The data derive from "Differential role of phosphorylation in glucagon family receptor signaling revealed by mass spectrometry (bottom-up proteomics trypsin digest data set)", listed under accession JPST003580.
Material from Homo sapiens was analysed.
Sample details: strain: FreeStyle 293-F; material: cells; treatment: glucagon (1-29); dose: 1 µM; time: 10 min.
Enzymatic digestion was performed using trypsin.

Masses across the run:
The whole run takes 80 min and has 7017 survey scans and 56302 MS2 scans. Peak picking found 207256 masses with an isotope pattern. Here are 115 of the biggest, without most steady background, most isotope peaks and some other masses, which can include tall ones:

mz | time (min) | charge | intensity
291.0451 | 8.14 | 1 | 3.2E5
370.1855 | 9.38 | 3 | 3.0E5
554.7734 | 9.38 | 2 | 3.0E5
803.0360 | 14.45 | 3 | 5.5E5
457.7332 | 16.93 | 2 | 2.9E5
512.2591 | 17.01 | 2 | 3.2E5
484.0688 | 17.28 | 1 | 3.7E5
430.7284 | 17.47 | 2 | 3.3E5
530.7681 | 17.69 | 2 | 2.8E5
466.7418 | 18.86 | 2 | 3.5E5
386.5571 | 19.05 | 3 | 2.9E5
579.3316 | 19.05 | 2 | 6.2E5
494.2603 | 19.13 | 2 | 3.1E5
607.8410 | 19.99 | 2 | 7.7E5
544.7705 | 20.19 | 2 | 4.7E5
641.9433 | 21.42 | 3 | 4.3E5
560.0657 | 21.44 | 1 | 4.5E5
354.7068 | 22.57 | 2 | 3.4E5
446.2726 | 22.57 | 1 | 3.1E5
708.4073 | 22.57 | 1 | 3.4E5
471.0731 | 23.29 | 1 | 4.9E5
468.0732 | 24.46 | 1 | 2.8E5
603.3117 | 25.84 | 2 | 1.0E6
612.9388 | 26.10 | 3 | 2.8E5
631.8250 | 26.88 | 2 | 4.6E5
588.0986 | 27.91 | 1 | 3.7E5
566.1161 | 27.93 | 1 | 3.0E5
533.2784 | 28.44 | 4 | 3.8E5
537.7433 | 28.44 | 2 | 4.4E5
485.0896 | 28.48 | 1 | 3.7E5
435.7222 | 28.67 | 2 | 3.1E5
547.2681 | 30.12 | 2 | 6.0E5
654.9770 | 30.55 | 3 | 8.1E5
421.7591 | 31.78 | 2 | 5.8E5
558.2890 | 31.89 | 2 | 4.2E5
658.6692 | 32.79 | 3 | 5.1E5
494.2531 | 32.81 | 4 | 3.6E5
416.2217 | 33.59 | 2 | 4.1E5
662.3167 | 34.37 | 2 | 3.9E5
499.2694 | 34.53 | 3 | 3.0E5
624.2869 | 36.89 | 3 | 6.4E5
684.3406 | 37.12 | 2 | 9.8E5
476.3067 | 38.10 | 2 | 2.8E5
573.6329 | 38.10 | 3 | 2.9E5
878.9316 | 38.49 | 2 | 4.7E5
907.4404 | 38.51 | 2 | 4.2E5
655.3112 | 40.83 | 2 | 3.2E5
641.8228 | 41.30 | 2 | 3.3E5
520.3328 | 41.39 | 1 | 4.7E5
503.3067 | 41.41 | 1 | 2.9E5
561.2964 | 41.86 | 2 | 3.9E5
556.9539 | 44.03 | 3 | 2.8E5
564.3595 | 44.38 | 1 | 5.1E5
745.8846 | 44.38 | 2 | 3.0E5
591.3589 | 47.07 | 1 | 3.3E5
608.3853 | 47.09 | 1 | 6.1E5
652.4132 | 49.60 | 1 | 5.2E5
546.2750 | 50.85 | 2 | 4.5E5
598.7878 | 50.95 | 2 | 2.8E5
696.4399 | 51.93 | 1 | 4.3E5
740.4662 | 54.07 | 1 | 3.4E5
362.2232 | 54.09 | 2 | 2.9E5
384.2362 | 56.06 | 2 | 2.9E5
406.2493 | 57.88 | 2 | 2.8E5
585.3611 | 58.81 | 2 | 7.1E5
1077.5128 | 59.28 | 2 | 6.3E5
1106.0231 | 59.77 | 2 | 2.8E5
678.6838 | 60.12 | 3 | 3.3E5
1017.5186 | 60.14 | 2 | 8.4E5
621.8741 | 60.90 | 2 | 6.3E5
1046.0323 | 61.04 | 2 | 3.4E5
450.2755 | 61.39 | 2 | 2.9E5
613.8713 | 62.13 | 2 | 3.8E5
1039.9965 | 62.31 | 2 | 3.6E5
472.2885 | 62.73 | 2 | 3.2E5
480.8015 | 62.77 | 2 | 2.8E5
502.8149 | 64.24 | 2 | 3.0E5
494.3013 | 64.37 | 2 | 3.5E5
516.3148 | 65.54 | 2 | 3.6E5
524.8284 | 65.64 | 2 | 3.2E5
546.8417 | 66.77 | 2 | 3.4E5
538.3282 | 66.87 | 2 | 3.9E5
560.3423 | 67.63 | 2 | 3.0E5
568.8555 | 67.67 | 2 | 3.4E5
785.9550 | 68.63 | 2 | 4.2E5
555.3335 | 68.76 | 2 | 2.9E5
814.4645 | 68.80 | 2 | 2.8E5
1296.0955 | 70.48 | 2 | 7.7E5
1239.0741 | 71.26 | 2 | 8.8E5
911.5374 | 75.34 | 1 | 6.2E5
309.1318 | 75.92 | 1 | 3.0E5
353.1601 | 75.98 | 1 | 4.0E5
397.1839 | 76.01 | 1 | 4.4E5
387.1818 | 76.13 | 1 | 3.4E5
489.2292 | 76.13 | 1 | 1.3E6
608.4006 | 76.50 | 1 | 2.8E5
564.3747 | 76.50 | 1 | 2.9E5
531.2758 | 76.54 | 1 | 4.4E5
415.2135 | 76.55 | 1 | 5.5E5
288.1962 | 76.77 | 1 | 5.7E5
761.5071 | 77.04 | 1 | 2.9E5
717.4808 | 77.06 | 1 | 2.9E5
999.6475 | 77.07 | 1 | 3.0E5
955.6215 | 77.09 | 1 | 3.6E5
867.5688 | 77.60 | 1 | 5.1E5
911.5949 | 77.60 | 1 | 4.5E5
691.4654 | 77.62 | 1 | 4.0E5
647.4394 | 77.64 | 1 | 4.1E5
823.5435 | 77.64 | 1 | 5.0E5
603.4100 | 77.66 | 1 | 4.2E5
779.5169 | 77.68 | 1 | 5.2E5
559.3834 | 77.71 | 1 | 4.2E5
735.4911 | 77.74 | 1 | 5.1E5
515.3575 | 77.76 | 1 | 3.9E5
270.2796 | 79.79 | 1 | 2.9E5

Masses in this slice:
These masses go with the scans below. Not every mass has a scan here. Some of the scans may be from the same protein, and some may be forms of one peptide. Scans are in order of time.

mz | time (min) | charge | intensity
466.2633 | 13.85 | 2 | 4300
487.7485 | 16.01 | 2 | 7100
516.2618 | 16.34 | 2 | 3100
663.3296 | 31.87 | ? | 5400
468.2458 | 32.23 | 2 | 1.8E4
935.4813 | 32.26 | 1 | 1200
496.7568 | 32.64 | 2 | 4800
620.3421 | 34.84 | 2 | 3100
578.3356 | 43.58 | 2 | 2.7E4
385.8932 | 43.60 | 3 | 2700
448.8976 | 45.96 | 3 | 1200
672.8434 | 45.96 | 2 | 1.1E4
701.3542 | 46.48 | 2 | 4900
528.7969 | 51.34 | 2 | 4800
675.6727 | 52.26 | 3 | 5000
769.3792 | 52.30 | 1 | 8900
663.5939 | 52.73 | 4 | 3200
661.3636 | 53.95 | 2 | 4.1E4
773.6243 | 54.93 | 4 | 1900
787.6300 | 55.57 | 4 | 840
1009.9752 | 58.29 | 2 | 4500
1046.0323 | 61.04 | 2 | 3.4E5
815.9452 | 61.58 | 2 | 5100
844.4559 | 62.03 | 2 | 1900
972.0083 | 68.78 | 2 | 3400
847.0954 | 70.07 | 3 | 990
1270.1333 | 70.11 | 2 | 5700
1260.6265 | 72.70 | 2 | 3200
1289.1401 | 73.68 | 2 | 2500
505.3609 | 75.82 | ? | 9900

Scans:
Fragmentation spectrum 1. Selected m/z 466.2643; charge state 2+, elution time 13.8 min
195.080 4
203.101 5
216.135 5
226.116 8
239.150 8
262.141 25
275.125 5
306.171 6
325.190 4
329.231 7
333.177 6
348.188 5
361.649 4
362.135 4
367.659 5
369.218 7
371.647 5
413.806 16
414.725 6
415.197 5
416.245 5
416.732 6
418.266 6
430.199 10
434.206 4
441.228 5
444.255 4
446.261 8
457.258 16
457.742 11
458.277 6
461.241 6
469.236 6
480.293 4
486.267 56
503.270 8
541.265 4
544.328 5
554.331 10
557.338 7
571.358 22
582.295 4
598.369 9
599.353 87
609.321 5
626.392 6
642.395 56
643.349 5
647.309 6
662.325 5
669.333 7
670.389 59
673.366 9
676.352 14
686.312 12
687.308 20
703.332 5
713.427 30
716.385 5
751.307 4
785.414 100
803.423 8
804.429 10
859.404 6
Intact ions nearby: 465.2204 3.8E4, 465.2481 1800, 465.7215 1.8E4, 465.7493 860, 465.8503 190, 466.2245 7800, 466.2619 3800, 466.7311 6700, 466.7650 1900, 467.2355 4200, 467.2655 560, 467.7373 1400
Candidate: VRTELADK (0.99)
What each peak is: 239.150 -> b2-NH3, 262.141 -> y2, 329.231 -> a3, 333.177 -> y3, 416.732 -> y7^2, 446.261 -> y4, 457.258 -> prec-H2O^2, 469.236 -> b4-NH3, 486.267 -> b4, 571.358 -> a5, 599.353 -> b5, 642.395 -> a6, 670.389 -> b6, 676.352 -> y6, 785.414 -> b7

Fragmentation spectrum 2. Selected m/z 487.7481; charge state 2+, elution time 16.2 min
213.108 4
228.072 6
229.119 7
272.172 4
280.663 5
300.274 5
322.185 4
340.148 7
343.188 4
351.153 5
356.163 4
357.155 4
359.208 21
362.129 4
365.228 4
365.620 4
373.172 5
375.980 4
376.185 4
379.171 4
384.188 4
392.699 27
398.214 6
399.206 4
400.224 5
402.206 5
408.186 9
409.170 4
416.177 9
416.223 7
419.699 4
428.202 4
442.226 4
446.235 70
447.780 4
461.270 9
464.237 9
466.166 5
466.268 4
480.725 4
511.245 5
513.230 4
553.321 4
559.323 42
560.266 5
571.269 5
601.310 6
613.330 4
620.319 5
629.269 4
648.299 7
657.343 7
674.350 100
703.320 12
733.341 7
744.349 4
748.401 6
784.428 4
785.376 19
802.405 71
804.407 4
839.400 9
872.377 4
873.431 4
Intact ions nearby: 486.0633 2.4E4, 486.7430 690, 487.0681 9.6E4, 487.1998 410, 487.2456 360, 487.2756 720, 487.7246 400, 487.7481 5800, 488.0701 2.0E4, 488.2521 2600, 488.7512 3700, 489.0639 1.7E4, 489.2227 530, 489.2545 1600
Candidate: TAQDLSSPR (0.99)
What each peak is: 229.119 -> int DL, 272.172 -> y2, 359.208 -> y3, 392.699 -> y7-H2O^2, 416.177 -> b4, 446.235 -> y4, 511.245 -> b5-H2O, 559.323 -> y5, 674.350 -> y6, 703.320 -> b7, 785.376 -> y7-NH3, 802.405 -> y7, 873.431 -> y8

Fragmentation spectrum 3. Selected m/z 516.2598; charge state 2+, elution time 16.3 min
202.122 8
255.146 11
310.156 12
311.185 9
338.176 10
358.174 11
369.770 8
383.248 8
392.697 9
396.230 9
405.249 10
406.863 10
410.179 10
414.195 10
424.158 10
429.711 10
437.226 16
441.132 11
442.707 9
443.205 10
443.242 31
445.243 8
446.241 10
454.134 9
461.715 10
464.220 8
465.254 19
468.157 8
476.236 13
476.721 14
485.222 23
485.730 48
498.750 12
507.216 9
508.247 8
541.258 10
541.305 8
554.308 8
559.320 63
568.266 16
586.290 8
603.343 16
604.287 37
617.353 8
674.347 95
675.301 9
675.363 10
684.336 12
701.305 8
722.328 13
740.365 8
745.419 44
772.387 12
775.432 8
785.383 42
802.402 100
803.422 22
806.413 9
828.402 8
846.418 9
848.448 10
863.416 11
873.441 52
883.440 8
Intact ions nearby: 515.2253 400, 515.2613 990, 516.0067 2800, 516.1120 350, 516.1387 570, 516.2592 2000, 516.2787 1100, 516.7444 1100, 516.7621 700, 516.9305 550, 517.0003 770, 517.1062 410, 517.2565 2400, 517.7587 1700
Relative to scan 2, the neutral mass is about 57.02 Da heavier. The peaks in common include that scan's y4, y5, y6, y7 and y8.
Candidate: [Carbamidomethyl]-TAQDLSSPR (0.85)
What each peak is: 202.122 -> a2, 255.146 -> y2-NH3, 358.174 -> b3, 392.697 -> y7-H2O^2, 437.226 -> y8^2, 446.241 -> y4, 541.305 -> y5-H2O, 559.320 -> y5, 568.266 -> b5-H2O, 586.290 -> b5, 674.347 -> y6, 785.383 -> y7-NH3, 802.402 -> y7, 873.441 -> y8

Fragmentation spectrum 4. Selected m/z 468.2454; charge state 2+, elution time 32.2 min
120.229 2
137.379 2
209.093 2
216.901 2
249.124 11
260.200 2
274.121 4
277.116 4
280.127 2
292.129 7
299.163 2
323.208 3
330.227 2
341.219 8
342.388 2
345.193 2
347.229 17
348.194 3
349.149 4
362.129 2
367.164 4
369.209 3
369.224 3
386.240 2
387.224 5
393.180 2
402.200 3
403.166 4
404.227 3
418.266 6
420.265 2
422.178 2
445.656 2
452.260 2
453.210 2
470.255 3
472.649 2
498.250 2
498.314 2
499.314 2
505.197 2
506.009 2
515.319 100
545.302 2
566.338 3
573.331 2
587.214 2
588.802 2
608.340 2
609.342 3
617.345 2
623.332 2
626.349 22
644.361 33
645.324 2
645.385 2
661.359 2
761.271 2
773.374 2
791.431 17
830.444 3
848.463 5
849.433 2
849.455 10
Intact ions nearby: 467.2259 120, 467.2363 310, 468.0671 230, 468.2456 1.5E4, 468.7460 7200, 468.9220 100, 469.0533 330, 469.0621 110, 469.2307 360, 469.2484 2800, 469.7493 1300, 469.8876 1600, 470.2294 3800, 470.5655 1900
Candidate: SGFEPASLK (0.99)
What each peak is: 249.124 -> int FE-CO, 260.200 -> y2, 274.121 -> b3-H2O, 277.116 -> int FE, 292.129 -> b3, 347.229 -> y3, 418.266 -> y4, 515.319 -> y5, 626.349 -> y6-H2O, 644.361 -> y6, 791.431 -> y7, 830.444 -> y8-H2O

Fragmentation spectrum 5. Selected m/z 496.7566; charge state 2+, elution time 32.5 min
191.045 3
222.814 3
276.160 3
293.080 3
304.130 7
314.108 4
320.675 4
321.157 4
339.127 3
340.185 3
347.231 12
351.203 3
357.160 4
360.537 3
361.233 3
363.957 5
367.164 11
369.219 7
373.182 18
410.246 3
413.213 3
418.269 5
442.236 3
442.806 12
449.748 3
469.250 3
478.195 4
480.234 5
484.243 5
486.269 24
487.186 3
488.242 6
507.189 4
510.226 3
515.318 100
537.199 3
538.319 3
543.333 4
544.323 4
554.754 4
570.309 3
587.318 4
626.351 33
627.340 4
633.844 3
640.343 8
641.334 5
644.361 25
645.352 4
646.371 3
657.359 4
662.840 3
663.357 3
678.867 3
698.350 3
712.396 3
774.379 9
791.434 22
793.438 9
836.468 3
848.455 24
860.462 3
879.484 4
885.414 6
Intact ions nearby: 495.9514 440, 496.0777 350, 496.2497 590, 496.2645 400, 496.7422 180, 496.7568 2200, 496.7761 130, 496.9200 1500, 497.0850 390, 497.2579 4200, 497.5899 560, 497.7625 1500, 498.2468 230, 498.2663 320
Candidate: unknown

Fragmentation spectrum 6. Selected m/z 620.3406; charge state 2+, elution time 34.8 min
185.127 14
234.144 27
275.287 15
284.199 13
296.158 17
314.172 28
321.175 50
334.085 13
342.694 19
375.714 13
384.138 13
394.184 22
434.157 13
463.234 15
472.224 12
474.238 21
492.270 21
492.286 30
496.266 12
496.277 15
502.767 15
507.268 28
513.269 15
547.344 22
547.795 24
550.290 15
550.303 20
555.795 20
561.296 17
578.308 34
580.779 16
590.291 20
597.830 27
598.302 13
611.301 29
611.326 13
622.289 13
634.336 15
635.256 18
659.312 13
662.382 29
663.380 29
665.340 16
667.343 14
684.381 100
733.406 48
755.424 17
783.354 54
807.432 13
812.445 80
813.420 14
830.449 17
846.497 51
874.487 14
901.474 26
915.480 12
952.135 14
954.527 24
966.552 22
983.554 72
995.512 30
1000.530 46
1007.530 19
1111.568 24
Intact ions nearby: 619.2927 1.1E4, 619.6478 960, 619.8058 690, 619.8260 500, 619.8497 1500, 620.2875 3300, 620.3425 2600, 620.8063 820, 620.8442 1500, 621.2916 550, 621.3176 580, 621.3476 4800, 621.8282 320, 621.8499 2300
Candidate: [Carbamidomethyl]-AQHLADILSSK (0.70)
What each peak is: 234.144 -> y2, 321.175 -> y3, 394.184 -> b3, 492.286 -> y9^2, 507.268 -> b4, 547.344 -> y5, 547.795 -> y10-NH3^2, 578.308 -> b5, 611.326 -> prec-H2O^2, 662.382 -> y6, 733.406 -> y7, 846.497 -> y8, 901.474 -> b8-H2O, 983.554 -> y9

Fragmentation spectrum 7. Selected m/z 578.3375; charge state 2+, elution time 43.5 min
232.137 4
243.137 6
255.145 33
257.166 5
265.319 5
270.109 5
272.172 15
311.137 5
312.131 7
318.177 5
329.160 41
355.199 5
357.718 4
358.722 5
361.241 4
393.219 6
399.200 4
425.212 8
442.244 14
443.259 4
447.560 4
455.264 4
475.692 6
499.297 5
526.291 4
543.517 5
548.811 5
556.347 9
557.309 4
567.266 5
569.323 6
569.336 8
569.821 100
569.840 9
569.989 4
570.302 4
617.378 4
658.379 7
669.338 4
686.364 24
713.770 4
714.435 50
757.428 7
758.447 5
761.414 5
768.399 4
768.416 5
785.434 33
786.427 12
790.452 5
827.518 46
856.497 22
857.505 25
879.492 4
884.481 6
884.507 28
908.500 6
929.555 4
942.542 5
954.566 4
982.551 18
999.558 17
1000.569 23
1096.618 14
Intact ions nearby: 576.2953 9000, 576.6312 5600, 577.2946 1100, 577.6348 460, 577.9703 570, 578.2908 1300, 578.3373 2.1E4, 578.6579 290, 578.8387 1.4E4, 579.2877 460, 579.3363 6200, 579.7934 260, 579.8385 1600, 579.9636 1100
Candidate: RGDLPFVVPR (0.99)
What each peak is: 255.145 -> y2-NH3, 272.172 -> y2, 312.131 -> b3-NH3, 329.160 -> b3, 357.718 -> y6^2, 393.219 -> b7^2, 425.212 -> b4-NH3, 442.244 -> b4, 569.336 -> prec-H2O^2, 569.821 -> prec-NH3^2, 569.840 -> prec-H2O^2 isotope, 617.378 -> y5, 669.338 -> b6-NH3, 686.364 -> b6, 714.435 -> y6, 768.399 -> b7-NH3, 785.434 -> b7, 827.518 -> y7, 884.507 -> b8, 942.542 -> y8, 982.551 -> y9-NH3, 999.558 -> y9

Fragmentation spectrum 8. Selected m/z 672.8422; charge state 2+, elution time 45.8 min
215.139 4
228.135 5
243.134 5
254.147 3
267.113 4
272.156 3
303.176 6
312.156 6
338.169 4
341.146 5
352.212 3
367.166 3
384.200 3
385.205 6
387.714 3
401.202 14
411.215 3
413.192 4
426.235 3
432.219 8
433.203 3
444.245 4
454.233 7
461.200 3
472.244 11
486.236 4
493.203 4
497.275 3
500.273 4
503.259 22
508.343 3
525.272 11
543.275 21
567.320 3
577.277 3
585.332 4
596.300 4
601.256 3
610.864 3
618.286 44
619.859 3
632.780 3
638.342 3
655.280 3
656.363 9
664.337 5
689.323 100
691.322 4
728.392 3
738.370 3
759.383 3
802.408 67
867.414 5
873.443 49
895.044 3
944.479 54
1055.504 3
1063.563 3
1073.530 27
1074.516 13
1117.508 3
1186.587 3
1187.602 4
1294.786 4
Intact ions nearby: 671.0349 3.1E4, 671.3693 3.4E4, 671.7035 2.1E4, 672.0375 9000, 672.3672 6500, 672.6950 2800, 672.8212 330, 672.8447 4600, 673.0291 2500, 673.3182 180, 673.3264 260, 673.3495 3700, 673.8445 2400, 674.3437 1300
Candidate: ASLEAAIADAEQR (0.99)
What each peak is: 215.139 -> int LE-CO, 243.134 -> int LE, 254.147 -> b3-H2O, 272.156 -> b3, 303.176 -> y2, 385.205 -> int LEAA, 401.202 -> b4, 432.219 -> y3, 444.245 -> a5, 454.233 -> b5-H2O, 472.244 -> b5, 486.236 -> y4-NH3, 503.259 -> y4, 525.272 -> b6-H2O, 543.275 -> b6, 601.256 -> y5-NH3, 618.286 -> y5, 638.342 -> b7-H2O, 656.363 -> b7, 664.337 -> prec-NH3^2, 689.323 -> y6, 802.408 -> y7, 873.443 -> y8, 944.479 -> y9, 1055.504 -> y10-H2O, 1073.530 -> y10, 1186.587 -> y11

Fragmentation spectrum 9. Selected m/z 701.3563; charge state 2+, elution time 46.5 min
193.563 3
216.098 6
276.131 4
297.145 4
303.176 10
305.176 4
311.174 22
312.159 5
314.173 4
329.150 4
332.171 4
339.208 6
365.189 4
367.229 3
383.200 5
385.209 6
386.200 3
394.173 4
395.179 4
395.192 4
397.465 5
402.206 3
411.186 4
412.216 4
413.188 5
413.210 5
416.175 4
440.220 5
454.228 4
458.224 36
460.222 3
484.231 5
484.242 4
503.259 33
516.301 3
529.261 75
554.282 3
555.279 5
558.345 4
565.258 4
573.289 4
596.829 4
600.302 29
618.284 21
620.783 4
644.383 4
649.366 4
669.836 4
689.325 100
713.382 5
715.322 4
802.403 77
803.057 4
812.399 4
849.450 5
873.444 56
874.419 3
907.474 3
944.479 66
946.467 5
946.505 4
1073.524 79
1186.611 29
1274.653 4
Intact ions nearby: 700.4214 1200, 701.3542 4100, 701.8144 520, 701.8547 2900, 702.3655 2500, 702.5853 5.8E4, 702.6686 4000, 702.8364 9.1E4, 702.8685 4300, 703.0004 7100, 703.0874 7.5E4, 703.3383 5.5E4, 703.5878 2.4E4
Compared with scan 8, this peptide measures about 57.03 Da heavier. Recurring here: that scan's y4, y5, y6, y7, y8, y9, y10 and y11. Shifted by that mass: scan 8's b4 to 458.224, b5 to 529.261, b6 to 600.302, b7 to 713.382.
Candidate: [Carbamidomethyl]-ASLEAAIADAEQR (0.70)
What each peak is: 216.098 -> b2, 303.176 -> y2, 311.174 -> b3-H2O, 314.173 -> int LEA, 385.209 -> int LEAA, 440.220 -> b4-H2O, 458.224 -> b4, 503.259 -> y4, 529.261 -> b5, 600.302 -> b6, 618.284 -> y5, 689.325 -> y6, 713.382 -> b7, 802.403 -> y7, 873.444 -> y8, 944.479 -> y9, 1073.524 -> y10, 1186.611 -> y11

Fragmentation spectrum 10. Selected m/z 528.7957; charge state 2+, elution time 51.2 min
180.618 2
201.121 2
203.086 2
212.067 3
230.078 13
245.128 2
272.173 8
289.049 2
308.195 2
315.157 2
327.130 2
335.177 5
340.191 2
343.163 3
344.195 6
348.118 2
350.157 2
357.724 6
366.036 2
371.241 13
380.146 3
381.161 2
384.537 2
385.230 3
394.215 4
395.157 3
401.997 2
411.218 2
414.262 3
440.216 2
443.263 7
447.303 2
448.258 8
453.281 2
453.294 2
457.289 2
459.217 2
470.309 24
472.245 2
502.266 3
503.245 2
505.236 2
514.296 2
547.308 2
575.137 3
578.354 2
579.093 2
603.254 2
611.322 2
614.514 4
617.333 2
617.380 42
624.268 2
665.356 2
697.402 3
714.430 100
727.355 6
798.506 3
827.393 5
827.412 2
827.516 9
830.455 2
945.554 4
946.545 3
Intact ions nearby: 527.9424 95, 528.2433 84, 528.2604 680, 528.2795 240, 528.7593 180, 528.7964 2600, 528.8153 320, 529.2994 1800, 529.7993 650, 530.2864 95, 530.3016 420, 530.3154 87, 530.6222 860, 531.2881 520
Against scan 7, the neutral mass is about 99.08 Da lighter. The peaks in common include that scan's y2, y5, y6, y6^2 and y7. Moved by the same mass: scan 7's b3 to 230.078 (b2 here), b4 to 343.163 (b3 here).
Candidate: [Carbamidomethyl]-GDLPFVVPR (0.70)
What each peak is: 212.067 -> b2-H2O, 230.078 -> b2, 245.128 -> int PF, 272.173 -> y2, 343.163 -> b3, 344.195 -> int PFV, 357.724 -> y6^2, 371.241 -> y3, 414.262 -> y7^2, 440.216 -> b4, 453.281 -> y4-NH3, 470.309 -> y4, 617.380 -> y5, 697.402 -> y6-NH3, 714.430 -> y6, 827.516 -> y7

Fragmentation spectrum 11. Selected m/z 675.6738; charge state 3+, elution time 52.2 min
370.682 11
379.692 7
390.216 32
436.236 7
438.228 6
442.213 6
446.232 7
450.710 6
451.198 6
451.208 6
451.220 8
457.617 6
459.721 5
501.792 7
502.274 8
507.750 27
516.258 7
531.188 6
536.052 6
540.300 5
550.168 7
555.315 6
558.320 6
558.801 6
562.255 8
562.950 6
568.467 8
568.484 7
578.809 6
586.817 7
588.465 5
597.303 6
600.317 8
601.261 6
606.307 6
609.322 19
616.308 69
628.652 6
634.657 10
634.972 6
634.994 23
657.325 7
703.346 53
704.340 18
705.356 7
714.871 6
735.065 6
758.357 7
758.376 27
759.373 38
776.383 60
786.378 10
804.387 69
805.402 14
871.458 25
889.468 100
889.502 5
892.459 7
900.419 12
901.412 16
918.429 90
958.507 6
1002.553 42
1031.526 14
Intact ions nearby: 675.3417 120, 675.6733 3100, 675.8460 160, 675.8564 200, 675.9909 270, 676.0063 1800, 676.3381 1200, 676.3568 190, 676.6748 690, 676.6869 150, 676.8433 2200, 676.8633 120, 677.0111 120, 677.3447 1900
Candidate: none found

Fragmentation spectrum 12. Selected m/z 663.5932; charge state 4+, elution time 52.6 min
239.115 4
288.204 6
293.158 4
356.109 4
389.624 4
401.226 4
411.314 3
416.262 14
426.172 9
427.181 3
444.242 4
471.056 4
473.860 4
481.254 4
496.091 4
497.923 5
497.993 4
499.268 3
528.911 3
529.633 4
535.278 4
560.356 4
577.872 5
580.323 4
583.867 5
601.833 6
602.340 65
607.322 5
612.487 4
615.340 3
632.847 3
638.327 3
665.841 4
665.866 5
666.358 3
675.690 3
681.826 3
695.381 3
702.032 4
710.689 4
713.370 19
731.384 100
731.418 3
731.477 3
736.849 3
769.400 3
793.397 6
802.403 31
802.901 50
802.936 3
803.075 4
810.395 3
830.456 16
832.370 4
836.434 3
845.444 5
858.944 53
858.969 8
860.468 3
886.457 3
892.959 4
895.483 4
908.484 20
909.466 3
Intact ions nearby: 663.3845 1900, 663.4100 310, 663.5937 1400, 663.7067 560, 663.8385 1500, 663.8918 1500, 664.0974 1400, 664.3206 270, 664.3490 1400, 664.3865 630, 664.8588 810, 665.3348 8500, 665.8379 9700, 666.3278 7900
Candidate: [Carbamidomethyl]-LQVEHPVTEMITGTDLVEWQLR (0.35)
What each peak is: 288.204 -> y2, 293.158 -> y4-NH3^2, 416.262 -> y3, 481.254 -> b8^2, 602.340 -> y4, 713.370 -> y5-H2O, 731.384 -> y5, 830.456 -> y6, 860.468 -> b7

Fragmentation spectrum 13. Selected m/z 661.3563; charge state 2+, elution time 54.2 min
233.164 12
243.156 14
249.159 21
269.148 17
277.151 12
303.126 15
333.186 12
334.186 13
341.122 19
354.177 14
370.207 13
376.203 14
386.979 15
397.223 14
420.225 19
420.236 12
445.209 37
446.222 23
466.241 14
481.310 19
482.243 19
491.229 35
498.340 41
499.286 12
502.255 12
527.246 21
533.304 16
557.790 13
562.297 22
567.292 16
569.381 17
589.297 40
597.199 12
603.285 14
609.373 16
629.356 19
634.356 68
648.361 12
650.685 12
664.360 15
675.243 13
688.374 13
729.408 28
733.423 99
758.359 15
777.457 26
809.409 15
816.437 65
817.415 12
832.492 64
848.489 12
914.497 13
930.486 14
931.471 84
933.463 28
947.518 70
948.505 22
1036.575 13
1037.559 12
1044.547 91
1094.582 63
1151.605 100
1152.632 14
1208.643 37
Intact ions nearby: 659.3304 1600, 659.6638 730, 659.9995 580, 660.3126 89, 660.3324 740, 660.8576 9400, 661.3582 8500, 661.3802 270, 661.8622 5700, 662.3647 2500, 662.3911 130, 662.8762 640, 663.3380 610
Candidate: [Carbamidomethyl]-IGFDVVTLSGTR (0.75)
What each peak is: 333.186 -> y3, 420.225 -> y4, 533.304 -> y5, 567.292 -> y11-H2O^2, 589.297 -> b5, 634.356 -> y6, 688.374 -> b6, 733.423 -> y7, 832.492 -> y8, 930.486 -> y9-NH3, 947.518 -> y9, 1094.582 -> y10, 1151.605 -> y11

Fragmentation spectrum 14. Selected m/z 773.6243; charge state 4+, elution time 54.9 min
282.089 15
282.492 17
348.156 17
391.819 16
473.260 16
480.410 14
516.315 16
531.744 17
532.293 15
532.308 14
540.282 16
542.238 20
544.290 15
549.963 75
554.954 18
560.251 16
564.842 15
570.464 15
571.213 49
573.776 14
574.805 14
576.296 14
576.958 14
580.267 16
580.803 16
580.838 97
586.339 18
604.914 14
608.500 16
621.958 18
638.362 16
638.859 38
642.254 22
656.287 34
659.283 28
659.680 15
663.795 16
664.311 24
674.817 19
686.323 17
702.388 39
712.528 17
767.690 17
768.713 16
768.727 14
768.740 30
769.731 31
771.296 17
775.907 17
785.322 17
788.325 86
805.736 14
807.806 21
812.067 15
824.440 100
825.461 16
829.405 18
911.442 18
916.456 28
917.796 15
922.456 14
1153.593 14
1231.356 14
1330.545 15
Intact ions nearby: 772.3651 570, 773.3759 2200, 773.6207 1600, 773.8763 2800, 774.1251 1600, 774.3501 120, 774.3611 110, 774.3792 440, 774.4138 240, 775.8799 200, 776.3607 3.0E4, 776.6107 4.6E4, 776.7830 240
Candidate: DGGNPFAEPSELDNPFQDPAVIQHRPSR with an M+1 precursor (0.85)
What each peak is: 348.156 -> int FAE, 532.308 -> y9^2, 549.963 -> y14^3, 571.213 -> b6-NH3, 580.838 -> y10^2, 638.362 -> y11^2, 638.859 -> y11^2 isotope, 642.254 -> b7-NH3, 656.287 -> int PSELDN, 659.283 -> b7, 702.388 -> y12^2, 771.296 -> b8-NH3, 775.907 -> y13^2, 788.325 -> b8, 824.440 -> y14^2, 911.442 -> b25^3, 916.456 -> y24^3

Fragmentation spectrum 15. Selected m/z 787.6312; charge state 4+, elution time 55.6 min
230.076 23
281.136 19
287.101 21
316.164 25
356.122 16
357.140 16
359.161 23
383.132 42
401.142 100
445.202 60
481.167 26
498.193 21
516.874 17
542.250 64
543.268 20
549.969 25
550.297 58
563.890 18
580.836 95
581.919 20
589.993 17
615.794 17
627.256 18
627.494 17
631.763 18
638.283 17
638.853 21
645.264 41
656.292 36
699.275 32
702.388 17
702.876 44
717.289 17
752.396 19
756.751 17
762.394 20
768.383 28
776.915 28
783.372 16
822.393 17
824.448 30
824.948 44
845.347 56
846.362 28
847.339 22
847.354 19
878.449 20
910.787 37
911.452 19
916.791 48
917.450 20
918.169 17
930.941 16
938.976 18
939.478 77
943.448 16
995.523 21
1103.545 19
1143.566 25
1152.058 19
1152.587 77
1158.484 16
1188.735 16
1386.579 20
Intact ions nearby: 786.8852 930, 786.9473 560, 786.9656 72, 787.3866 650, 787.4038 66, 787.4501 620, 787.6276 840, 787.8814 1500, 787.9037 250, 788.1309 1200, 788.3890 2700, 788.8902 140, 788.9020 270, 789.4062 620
Candidate: [Carbamidomethyl]-DGGNPFAEPSELDNPFQDPAVIQHRPSR (0.40)
What each peak is: 230.076 -> b2, 287.101 -> b3, 316.164 -> int PFA, 383.132 -> b4-H2O, 401.142 -> b4, 481.167 -> b5-NH3, 498.193 -> b5, 542.250 -> int PSELD, 549.969 -> y14^3, 580.836 -> y10^2, 627.256 -> b6-H2O, 645.264 -> b6, 656.292 -> int PSELDN, 699.275 -> b7-NH3, 702.388 -> y12^2, 768.383 -> y20^3, 783.372 -> prec-NH3^4, 824.448 -> y14^2, 824.948 -> y14^2 isotope, 845.347 -> b8, 938.976 -> y16^2, 995.523 -> y17^2, 1103.545 -> y19^2, 1143.566 -> y20-NH3^2, 1152.058 -> y20^2, 1158.484 -> b11, 1386.579 -> b13

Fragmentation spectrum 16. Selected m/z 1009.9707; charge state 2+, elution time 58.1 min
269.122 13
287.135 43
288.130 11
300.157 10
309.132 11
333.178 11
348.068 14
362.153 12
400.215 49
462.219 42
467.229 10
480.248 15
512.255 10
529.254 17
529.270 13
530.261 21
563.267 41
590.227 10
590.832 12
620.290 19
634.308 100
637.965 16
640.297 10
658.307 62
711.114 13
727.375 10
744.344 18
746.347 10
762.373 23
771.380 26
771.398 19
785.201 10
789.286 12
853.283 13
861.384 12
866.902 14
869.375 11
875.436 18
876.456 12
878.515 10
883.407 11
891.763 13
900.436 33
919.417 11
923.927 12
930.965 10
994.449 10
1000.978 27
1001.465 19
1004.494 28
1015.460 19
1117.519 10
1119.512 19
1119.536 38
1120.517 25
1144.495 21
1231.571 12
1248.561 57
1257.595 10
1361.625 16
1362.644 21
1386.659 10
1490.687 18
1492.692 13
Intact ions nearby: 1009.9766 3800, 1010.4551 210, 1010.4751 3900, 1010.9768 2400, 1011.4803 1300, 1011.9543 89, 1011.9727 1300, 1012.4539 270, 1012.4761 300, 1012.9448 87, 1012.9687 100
Candidate: [Carbamidomethyl]-TQLEELEDELQATEDAK (0.75)
What each peak is: 269.122 -> b2-H2O, 287.135 -> b2, 333.178 -> y3, 400.215 -> b3, 462.219 -> y4, 529.254 -> b4, 563.267 -> y5, 634.308 -> y6, 640.297 -> b5-H2O, 658.307 -> b5, 744.344 -> y7-H2O, 762.373 -> y7, 771.380 -> b6, 866.902 -> y15^2, 875.436 -> y8, 883.407 -> b7-NH3, 900.436 -> b7, 1000.978 -> prec-H2O^2, 1001.465 -> prec-NH3^2, 1004.494 -> y9, 1015.460 -> b8, 1119.512 -> y10, 1120.517 -> y10 isotope, 1144.495 -> b9, 1248.561 -> y11, 1257.595 -> b10, 1361.625 -> y12, 1490.687 -> y13

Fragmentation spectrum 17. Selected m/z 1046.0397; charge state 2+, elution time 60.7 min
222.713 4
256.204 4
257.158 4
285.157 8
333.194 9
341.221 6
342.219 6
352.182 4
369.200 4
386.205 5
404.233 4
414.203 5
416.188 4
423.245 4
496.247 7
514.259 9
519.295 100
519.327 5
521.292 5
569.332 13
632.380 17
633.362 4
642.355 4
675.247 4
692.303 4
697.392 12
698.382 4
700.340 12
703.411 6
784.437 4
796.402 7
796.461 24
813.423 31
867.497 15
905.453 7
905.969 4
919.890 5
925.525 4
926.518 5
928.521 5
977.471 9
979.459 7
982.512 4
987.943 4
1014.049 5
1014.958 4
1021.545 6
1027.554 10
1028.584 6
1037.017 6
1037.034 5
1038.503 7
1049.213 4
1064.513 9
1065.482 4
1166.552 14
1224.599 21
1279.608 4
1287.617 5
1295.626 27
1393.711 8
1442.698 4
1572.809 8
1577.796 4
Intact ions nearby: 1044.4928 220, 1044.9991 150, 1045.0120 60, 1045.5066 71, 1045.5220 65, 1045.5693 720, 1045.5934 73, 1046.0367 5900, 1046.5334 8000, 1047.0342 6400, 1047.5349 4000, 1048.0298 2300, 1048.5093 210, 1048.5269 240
Candidate: [Carbamidomethyl]-IIGLDQVAGM[Oxidation]SETALPGAFK (0.40)
What each peak is: 256.204 -> a2, 341.221 -> b3, 404.233 -> y4-H2O, 414.203 -> int GLDQ, 519.295 -> y5, 569.332 -> b5, 632.380 -> y6, 697.392 -> b6, 703.411 -> y7, 796.461 -> b7, 867.497 -> b8, 1014.049 -> prec-CH4SO^2, 1037.034 -> prec-H2O^2, 1224.599 -> y12, 1295.626 -> y13, 1442.698 -> b14-NH3, 1572.809 -> b15

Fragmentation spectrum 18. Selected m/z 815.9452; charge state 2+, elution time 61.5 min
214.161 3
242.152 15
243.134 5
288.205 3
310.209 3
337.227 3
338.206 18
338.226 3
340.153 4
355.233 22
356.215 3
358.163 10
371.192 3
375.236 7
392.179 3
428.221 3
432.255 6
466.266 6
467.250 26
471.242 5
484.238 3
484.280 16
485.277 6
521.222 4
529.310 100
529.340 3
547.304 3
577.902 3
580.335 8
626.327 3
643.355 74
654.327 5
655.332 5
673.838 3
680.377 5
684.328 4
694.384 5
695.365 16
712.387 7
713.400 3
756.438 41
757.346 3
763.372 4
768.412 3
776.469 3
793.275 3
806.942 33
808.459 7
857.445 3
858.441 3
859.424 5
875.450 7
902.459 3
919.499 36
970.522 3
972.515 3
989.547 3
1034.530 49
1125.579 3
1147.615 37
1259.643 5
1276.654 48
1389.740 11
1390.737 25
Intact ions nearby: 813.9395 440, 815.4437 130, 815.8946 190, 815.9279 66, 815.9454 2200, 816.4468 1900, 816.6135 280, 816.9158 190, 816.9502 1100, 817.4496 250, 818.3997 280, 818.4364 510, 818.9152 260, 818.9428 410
Candidate: QLIELDYLNPGSIR (0.99)
What each peak is: 242.152 -> b2, 243.134 -> int IE, 288.205 -> y2, 337.227 -> b3-H2O, 338.206 -> b3-NH3, 340.153 -> int ELD-H2O, 355.233 -> b3, 358.163 -> int ELD, 375.236 -> y3, 432.255 -> y4, 466.266 -> b4-H2O, 467.250 -> b4-NH3, 484.280 -> b4, 521.222 -> int ELDY, 529.310 -> y5, 580.335 -> b5-NH3, 626.327 -> y6-NH3, 643.355 -> y6, 694.384 -> b6-H2O, 695.365 -> y12^2, 712.387 -> b6, 756.438 -> y7, 806.942 -> prec-H2O^2, 857.445 -> b7-H2O, 858.441 -> b7-H2O isotope, 875.450 -> b7, 919.499 -> y8, 970.522 -> b8-H2O, 1034.530 -> y9, 1147.615 -> y10, 1259.643 -> y11-NH3, 1276.654 -> y11, 1389.740 -> y12

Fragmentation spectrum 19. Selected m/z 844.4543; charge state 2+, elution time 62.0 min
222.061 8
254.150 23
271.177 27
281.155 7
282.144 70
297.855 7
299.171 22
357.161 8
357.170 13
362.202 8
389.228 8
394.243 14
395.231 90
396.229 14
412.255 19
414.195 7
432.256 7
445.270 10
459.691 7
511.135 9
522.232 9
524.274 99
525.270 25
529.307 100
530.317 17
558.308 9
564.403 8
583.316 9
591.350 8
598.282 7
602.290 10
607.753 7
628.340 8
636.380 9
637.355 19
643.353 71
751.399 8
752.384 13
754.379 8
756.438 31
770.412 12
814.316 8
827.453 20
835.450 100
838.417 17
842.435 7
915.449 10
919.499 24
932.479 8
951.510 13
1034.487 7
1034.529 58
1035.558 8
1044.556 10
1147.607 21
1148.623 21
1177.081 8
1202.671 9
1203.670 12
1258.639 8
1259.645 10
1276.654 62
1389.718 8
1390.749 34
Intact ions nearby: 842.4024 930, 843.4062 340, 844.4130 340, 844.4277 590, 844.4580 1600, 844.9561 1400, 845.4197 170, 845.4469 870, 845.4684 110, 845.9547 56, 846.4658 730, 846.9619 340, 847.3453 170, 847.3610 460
Candidate: unknown

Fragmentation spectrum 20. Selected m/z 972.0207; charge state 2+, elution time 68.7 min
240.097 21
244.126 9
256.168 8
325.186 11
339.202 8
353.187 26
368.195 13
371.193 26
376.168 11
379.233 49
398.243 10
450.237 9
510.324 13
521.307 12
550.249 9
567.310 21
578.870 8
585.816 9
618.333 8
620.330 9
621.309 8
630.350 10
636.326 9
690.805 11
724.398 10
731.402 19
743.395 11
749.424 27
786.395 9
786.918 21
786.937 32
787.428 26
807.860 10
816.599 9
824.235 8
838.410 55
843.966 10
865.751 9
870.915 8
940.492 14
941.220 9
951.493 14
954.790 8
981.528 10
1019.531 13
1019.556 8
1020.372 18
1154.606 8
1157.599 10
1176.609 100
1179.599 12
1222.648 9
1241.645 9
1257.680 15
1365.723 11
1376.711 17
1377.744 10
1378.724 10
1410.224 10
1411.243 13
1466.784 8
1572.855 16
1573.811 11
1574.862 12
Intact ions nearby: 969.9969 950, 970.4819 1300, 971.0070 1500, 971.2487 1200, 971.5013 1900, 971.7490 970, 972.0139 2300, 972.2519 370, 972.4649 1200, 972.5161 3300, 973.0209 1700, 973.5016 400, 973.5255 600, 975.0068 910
Candidate: [Carbamidomethyl]-EALPVSLPQIPC[Carbamidomethyl]LSSFK (0.30)
What each peak is: 240.097 -> b2-H2O, 339.202 -> int LPQ, 353.187 -> b3-H2O, 371.193 -> b3, 450.237 -> b4-H2O, 567.310 -> b5, 636.326 -> b6-H2O, 749.424 -> b7-H2O, 786.918 -> y14^2, 838.410 -> y7, 951.493 -> y8, 1176.609 -> y10, 1376.711 -> y12, 1572.855 -> y14

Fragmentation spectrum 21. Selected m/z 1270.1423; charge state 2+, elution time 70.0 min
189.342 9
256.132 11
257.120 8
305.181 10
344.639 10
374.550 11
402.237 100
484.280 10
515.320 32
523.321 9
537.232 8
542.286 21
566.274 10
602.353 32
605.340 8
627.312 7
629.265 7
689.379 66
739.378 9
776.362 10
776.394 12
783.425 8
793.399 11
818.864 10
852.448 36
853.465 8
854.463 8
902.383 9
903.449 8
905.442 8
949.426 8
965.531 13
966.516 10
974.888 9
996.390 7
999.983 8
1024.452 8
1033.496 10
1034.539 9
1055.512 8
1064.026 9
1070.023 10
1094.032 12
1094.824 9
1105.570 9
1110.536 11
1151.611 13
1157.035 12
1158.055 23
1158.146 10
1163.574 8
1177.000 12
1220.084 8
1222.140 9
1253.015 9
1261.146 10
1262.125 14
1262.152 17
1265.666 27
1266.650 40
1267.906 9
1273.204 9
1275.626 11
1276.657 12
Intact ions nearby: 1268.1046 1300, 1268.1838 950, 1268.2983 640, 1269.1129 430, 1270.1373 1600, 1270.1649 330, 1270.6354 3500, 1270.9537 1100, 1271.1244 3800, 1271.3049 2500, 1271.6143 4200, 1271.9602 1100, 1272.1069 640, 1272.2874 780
Candidate: LLEEGSFQEQINWIYSSLPASK (0.99)
What each peak is: 305.181 -> y3, 402.237 -> y4, 515.320 -> y5, 542.286 -> b5, 602.353 -> y6, 689.379 -> y7, 776.394 -> b7, 852.448 -> y8, 965.531 -> y9, 1033.496 -> b9, 1151.611 -> y10, 1157.035 -> y20^2, 1261.146 -> prec-H2O^2, 1265.666 -> y11

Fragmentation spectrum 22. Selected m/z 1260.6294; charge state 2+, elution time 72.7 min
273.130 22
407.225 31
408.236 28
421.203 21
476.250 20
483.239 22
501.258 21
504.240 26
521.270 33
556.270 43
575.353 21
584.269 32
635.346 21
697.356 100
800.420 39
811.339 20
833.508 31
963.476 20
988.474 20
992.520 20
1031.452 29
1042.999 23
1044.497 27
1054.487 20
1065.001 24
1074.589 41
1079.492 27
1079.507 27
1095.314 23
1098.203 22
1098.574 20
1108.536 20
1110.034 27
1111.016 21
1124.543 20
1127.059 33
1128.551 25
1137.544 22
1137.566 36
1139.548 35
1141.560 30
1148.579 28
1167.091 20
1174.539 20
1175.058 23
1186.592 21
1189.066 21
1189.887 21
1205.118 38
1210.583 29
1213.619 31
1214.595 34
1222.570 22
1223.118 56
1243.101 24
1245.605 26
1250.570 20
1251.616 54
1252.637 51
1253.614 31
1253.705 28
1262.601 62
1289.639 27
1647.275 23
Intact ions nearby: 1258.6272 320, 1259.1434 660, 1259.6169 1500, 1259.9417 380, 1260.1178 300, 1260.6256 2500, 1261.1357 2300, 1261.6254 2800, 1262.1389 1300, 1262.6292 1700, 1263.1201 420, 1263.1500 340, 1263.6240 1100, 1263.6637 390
Candidate: YYSGLIYTYSGLFC[Carbamidomethyl]VVINPYK (0.90)
What each peak is: 407.225 -> y3, 504.240 -> y4-NH3, 521.270 -> y4, 584.269 -> b5, 697.356 -> b6, 992.520 -> y8, 1124.543 -> b9, 1250.570 -> b11-H2O, 1251.616 -> prec-H2O^2

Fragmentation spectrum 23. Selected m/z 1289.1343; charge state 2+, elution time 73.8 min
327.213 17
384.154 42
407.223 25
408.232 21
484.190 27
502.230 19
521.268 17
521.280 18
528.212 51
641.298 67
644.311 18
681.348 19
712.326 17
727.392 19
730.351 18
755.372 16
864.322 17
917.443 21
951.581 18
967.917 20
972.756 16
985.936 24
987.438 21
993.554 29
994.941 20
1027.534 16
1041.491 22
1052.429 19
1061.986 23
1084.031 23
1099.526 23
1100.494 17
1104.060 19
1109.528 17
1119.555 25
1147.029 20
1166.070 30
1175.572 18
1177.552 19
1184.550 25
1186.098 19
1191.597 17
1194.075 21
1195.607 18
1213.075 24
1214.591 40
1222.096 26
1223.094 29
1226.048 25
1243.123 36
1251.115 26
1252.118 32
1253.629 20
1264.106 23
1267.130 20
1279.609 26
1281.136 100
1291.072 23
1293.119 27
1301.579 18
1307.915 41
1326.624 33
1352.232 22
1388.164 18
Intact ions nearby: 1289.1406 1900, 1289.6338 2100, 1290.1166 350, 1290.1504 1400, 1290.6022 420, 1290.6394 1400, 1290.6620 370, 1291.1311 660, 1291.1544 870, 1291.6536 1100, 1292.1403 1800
Candidate: [Carbamidomethyl]-YYSGLIYTYSGLFC[Carbamidomethyl]VVINPYK (0.40)
What each peak is: 384.154 -> b2, 407.223 -> y3, 521.268 -> y4, 528.212 -> b4, 641.298 -> b5, 917.443 -> b7

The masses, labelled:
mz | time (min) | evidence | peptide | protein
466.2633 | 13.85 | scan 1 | VRTELADK | MYH9
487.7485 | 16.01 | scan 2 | TAQDLSSPR | DDX20
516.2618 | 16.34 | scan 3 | [Carbamidomethyl]-TAQDLSSPR | DDX20
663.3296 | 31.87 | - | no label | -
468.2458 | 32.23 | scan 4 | SGFEPASLK | MYH9
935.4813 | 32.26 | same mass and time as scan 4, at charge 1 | SGFEPASLK | MYH9
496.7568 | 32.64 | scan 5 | no label | -
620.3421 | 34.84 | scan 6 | [Carbamidomethyl]-AQHLADILSSK (uncertain) | DDX20, if the peptide is right
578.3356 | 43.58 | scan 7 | RGDLPFVVPR | MYH9
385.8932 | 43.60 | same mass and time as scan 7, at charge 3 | RGDLPFVVPR | MYH9
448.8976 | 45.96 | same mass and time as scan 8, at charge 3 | ASLEAAIADAEQR | KRT8 (or a close relative)
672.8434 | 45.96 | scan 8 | ASLEAAIADAEQR | KRT8 (or a close relative)
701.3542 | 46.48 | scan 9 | [Carbamidomethyl]-ASLEAAIADAEQR (uncertain) | KRT8 (or a close relative), if the peptide is right
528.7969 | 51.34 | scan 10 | [Carbamidomethyl]-GDLPFVVPR (uncertain) | MYH9, if the peptide is right
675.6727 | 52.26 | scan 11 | no label | -
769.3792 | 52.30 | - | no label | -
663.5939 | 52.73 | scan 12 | [Carbamidomethyl]-LQVEHPVTEMITGTDLVEWQLR (only a guess) | MCCC1, if the peptide is right
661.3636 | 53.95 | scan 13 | [Carbamidomethyl]-IGFDVVTLSGTR (uncertain) | NTPCR, if the peptide is right
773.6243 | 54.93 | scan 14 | DGGNPFAEPSELDNPFQDPAVIQHRPSR with an M+1 precursor | SCAMP3
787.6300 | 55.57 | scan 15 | [Carbamidomethyl]-DGGNPFAEPSELDNPFQDPAVIQHRPSR (only a guess) | SCAMP3, if the peptide is right
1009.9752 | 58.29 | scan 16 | [Carbamidomethyl]-TQLEELEDELQATEDAK (uncertain) | MYH9 (or a close relative), if the peptide is right
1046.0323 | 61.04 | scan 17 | [Carbamidomethyl]-IIGLDQVAGM[Oxidation]SETALPGAFK (only a guess) | MYH9, if the peptide is right
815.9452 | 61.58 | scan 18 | QLIELDYLNPGSIR | DDX20
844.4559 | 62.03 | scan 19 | no label | -
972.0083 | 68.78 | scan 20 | [Carbamidomethyl]-EALPVSLPQIPC[Carbamidomethyl]LSSFK (only a guess) | DDX20, if the peptide is right
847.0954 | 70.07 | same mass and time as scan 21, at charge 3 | LLEEGSFQEQINWIYSSLPASK | DDX20
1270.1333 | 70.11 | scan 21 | LLEEGSFQEQINWIYSSLPASK | DDX20
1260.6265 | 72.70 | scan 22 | YYSGLIYTYSGLFC[Carbamidomethyl]VVINPYK | MYH9 (or a close relative)
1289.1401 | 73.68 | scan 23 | [Carbamidomethyl]-YYSGLIYTYSGLFC[Carbamidomethyl]VVINPYK (only a guess) | MYH9 (or a close relative), if the peptide is right
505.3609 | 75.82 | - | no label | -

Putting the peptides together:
- Scans 1, 4, 7 and 22: 4 peptides of Myosin-9 (MYH9, P35579). These scans cover residues 39-47, 105-125, 1267-1274 and 1923-1932 of its 1960 residues. 1 of the peptides could also come from a close relative. Scans 10, 16, 17 and 23 may belong here too.
- Scans 2, 3, 18 and 21: 3 peptides of Probable ATP-dependent RNA helicase DDX20 (DDX20, Q9UHI6). These scans cover residues 42-50, 193-206 and 216-237 of its 824 residues. Scans 6 and 20 may belong here too.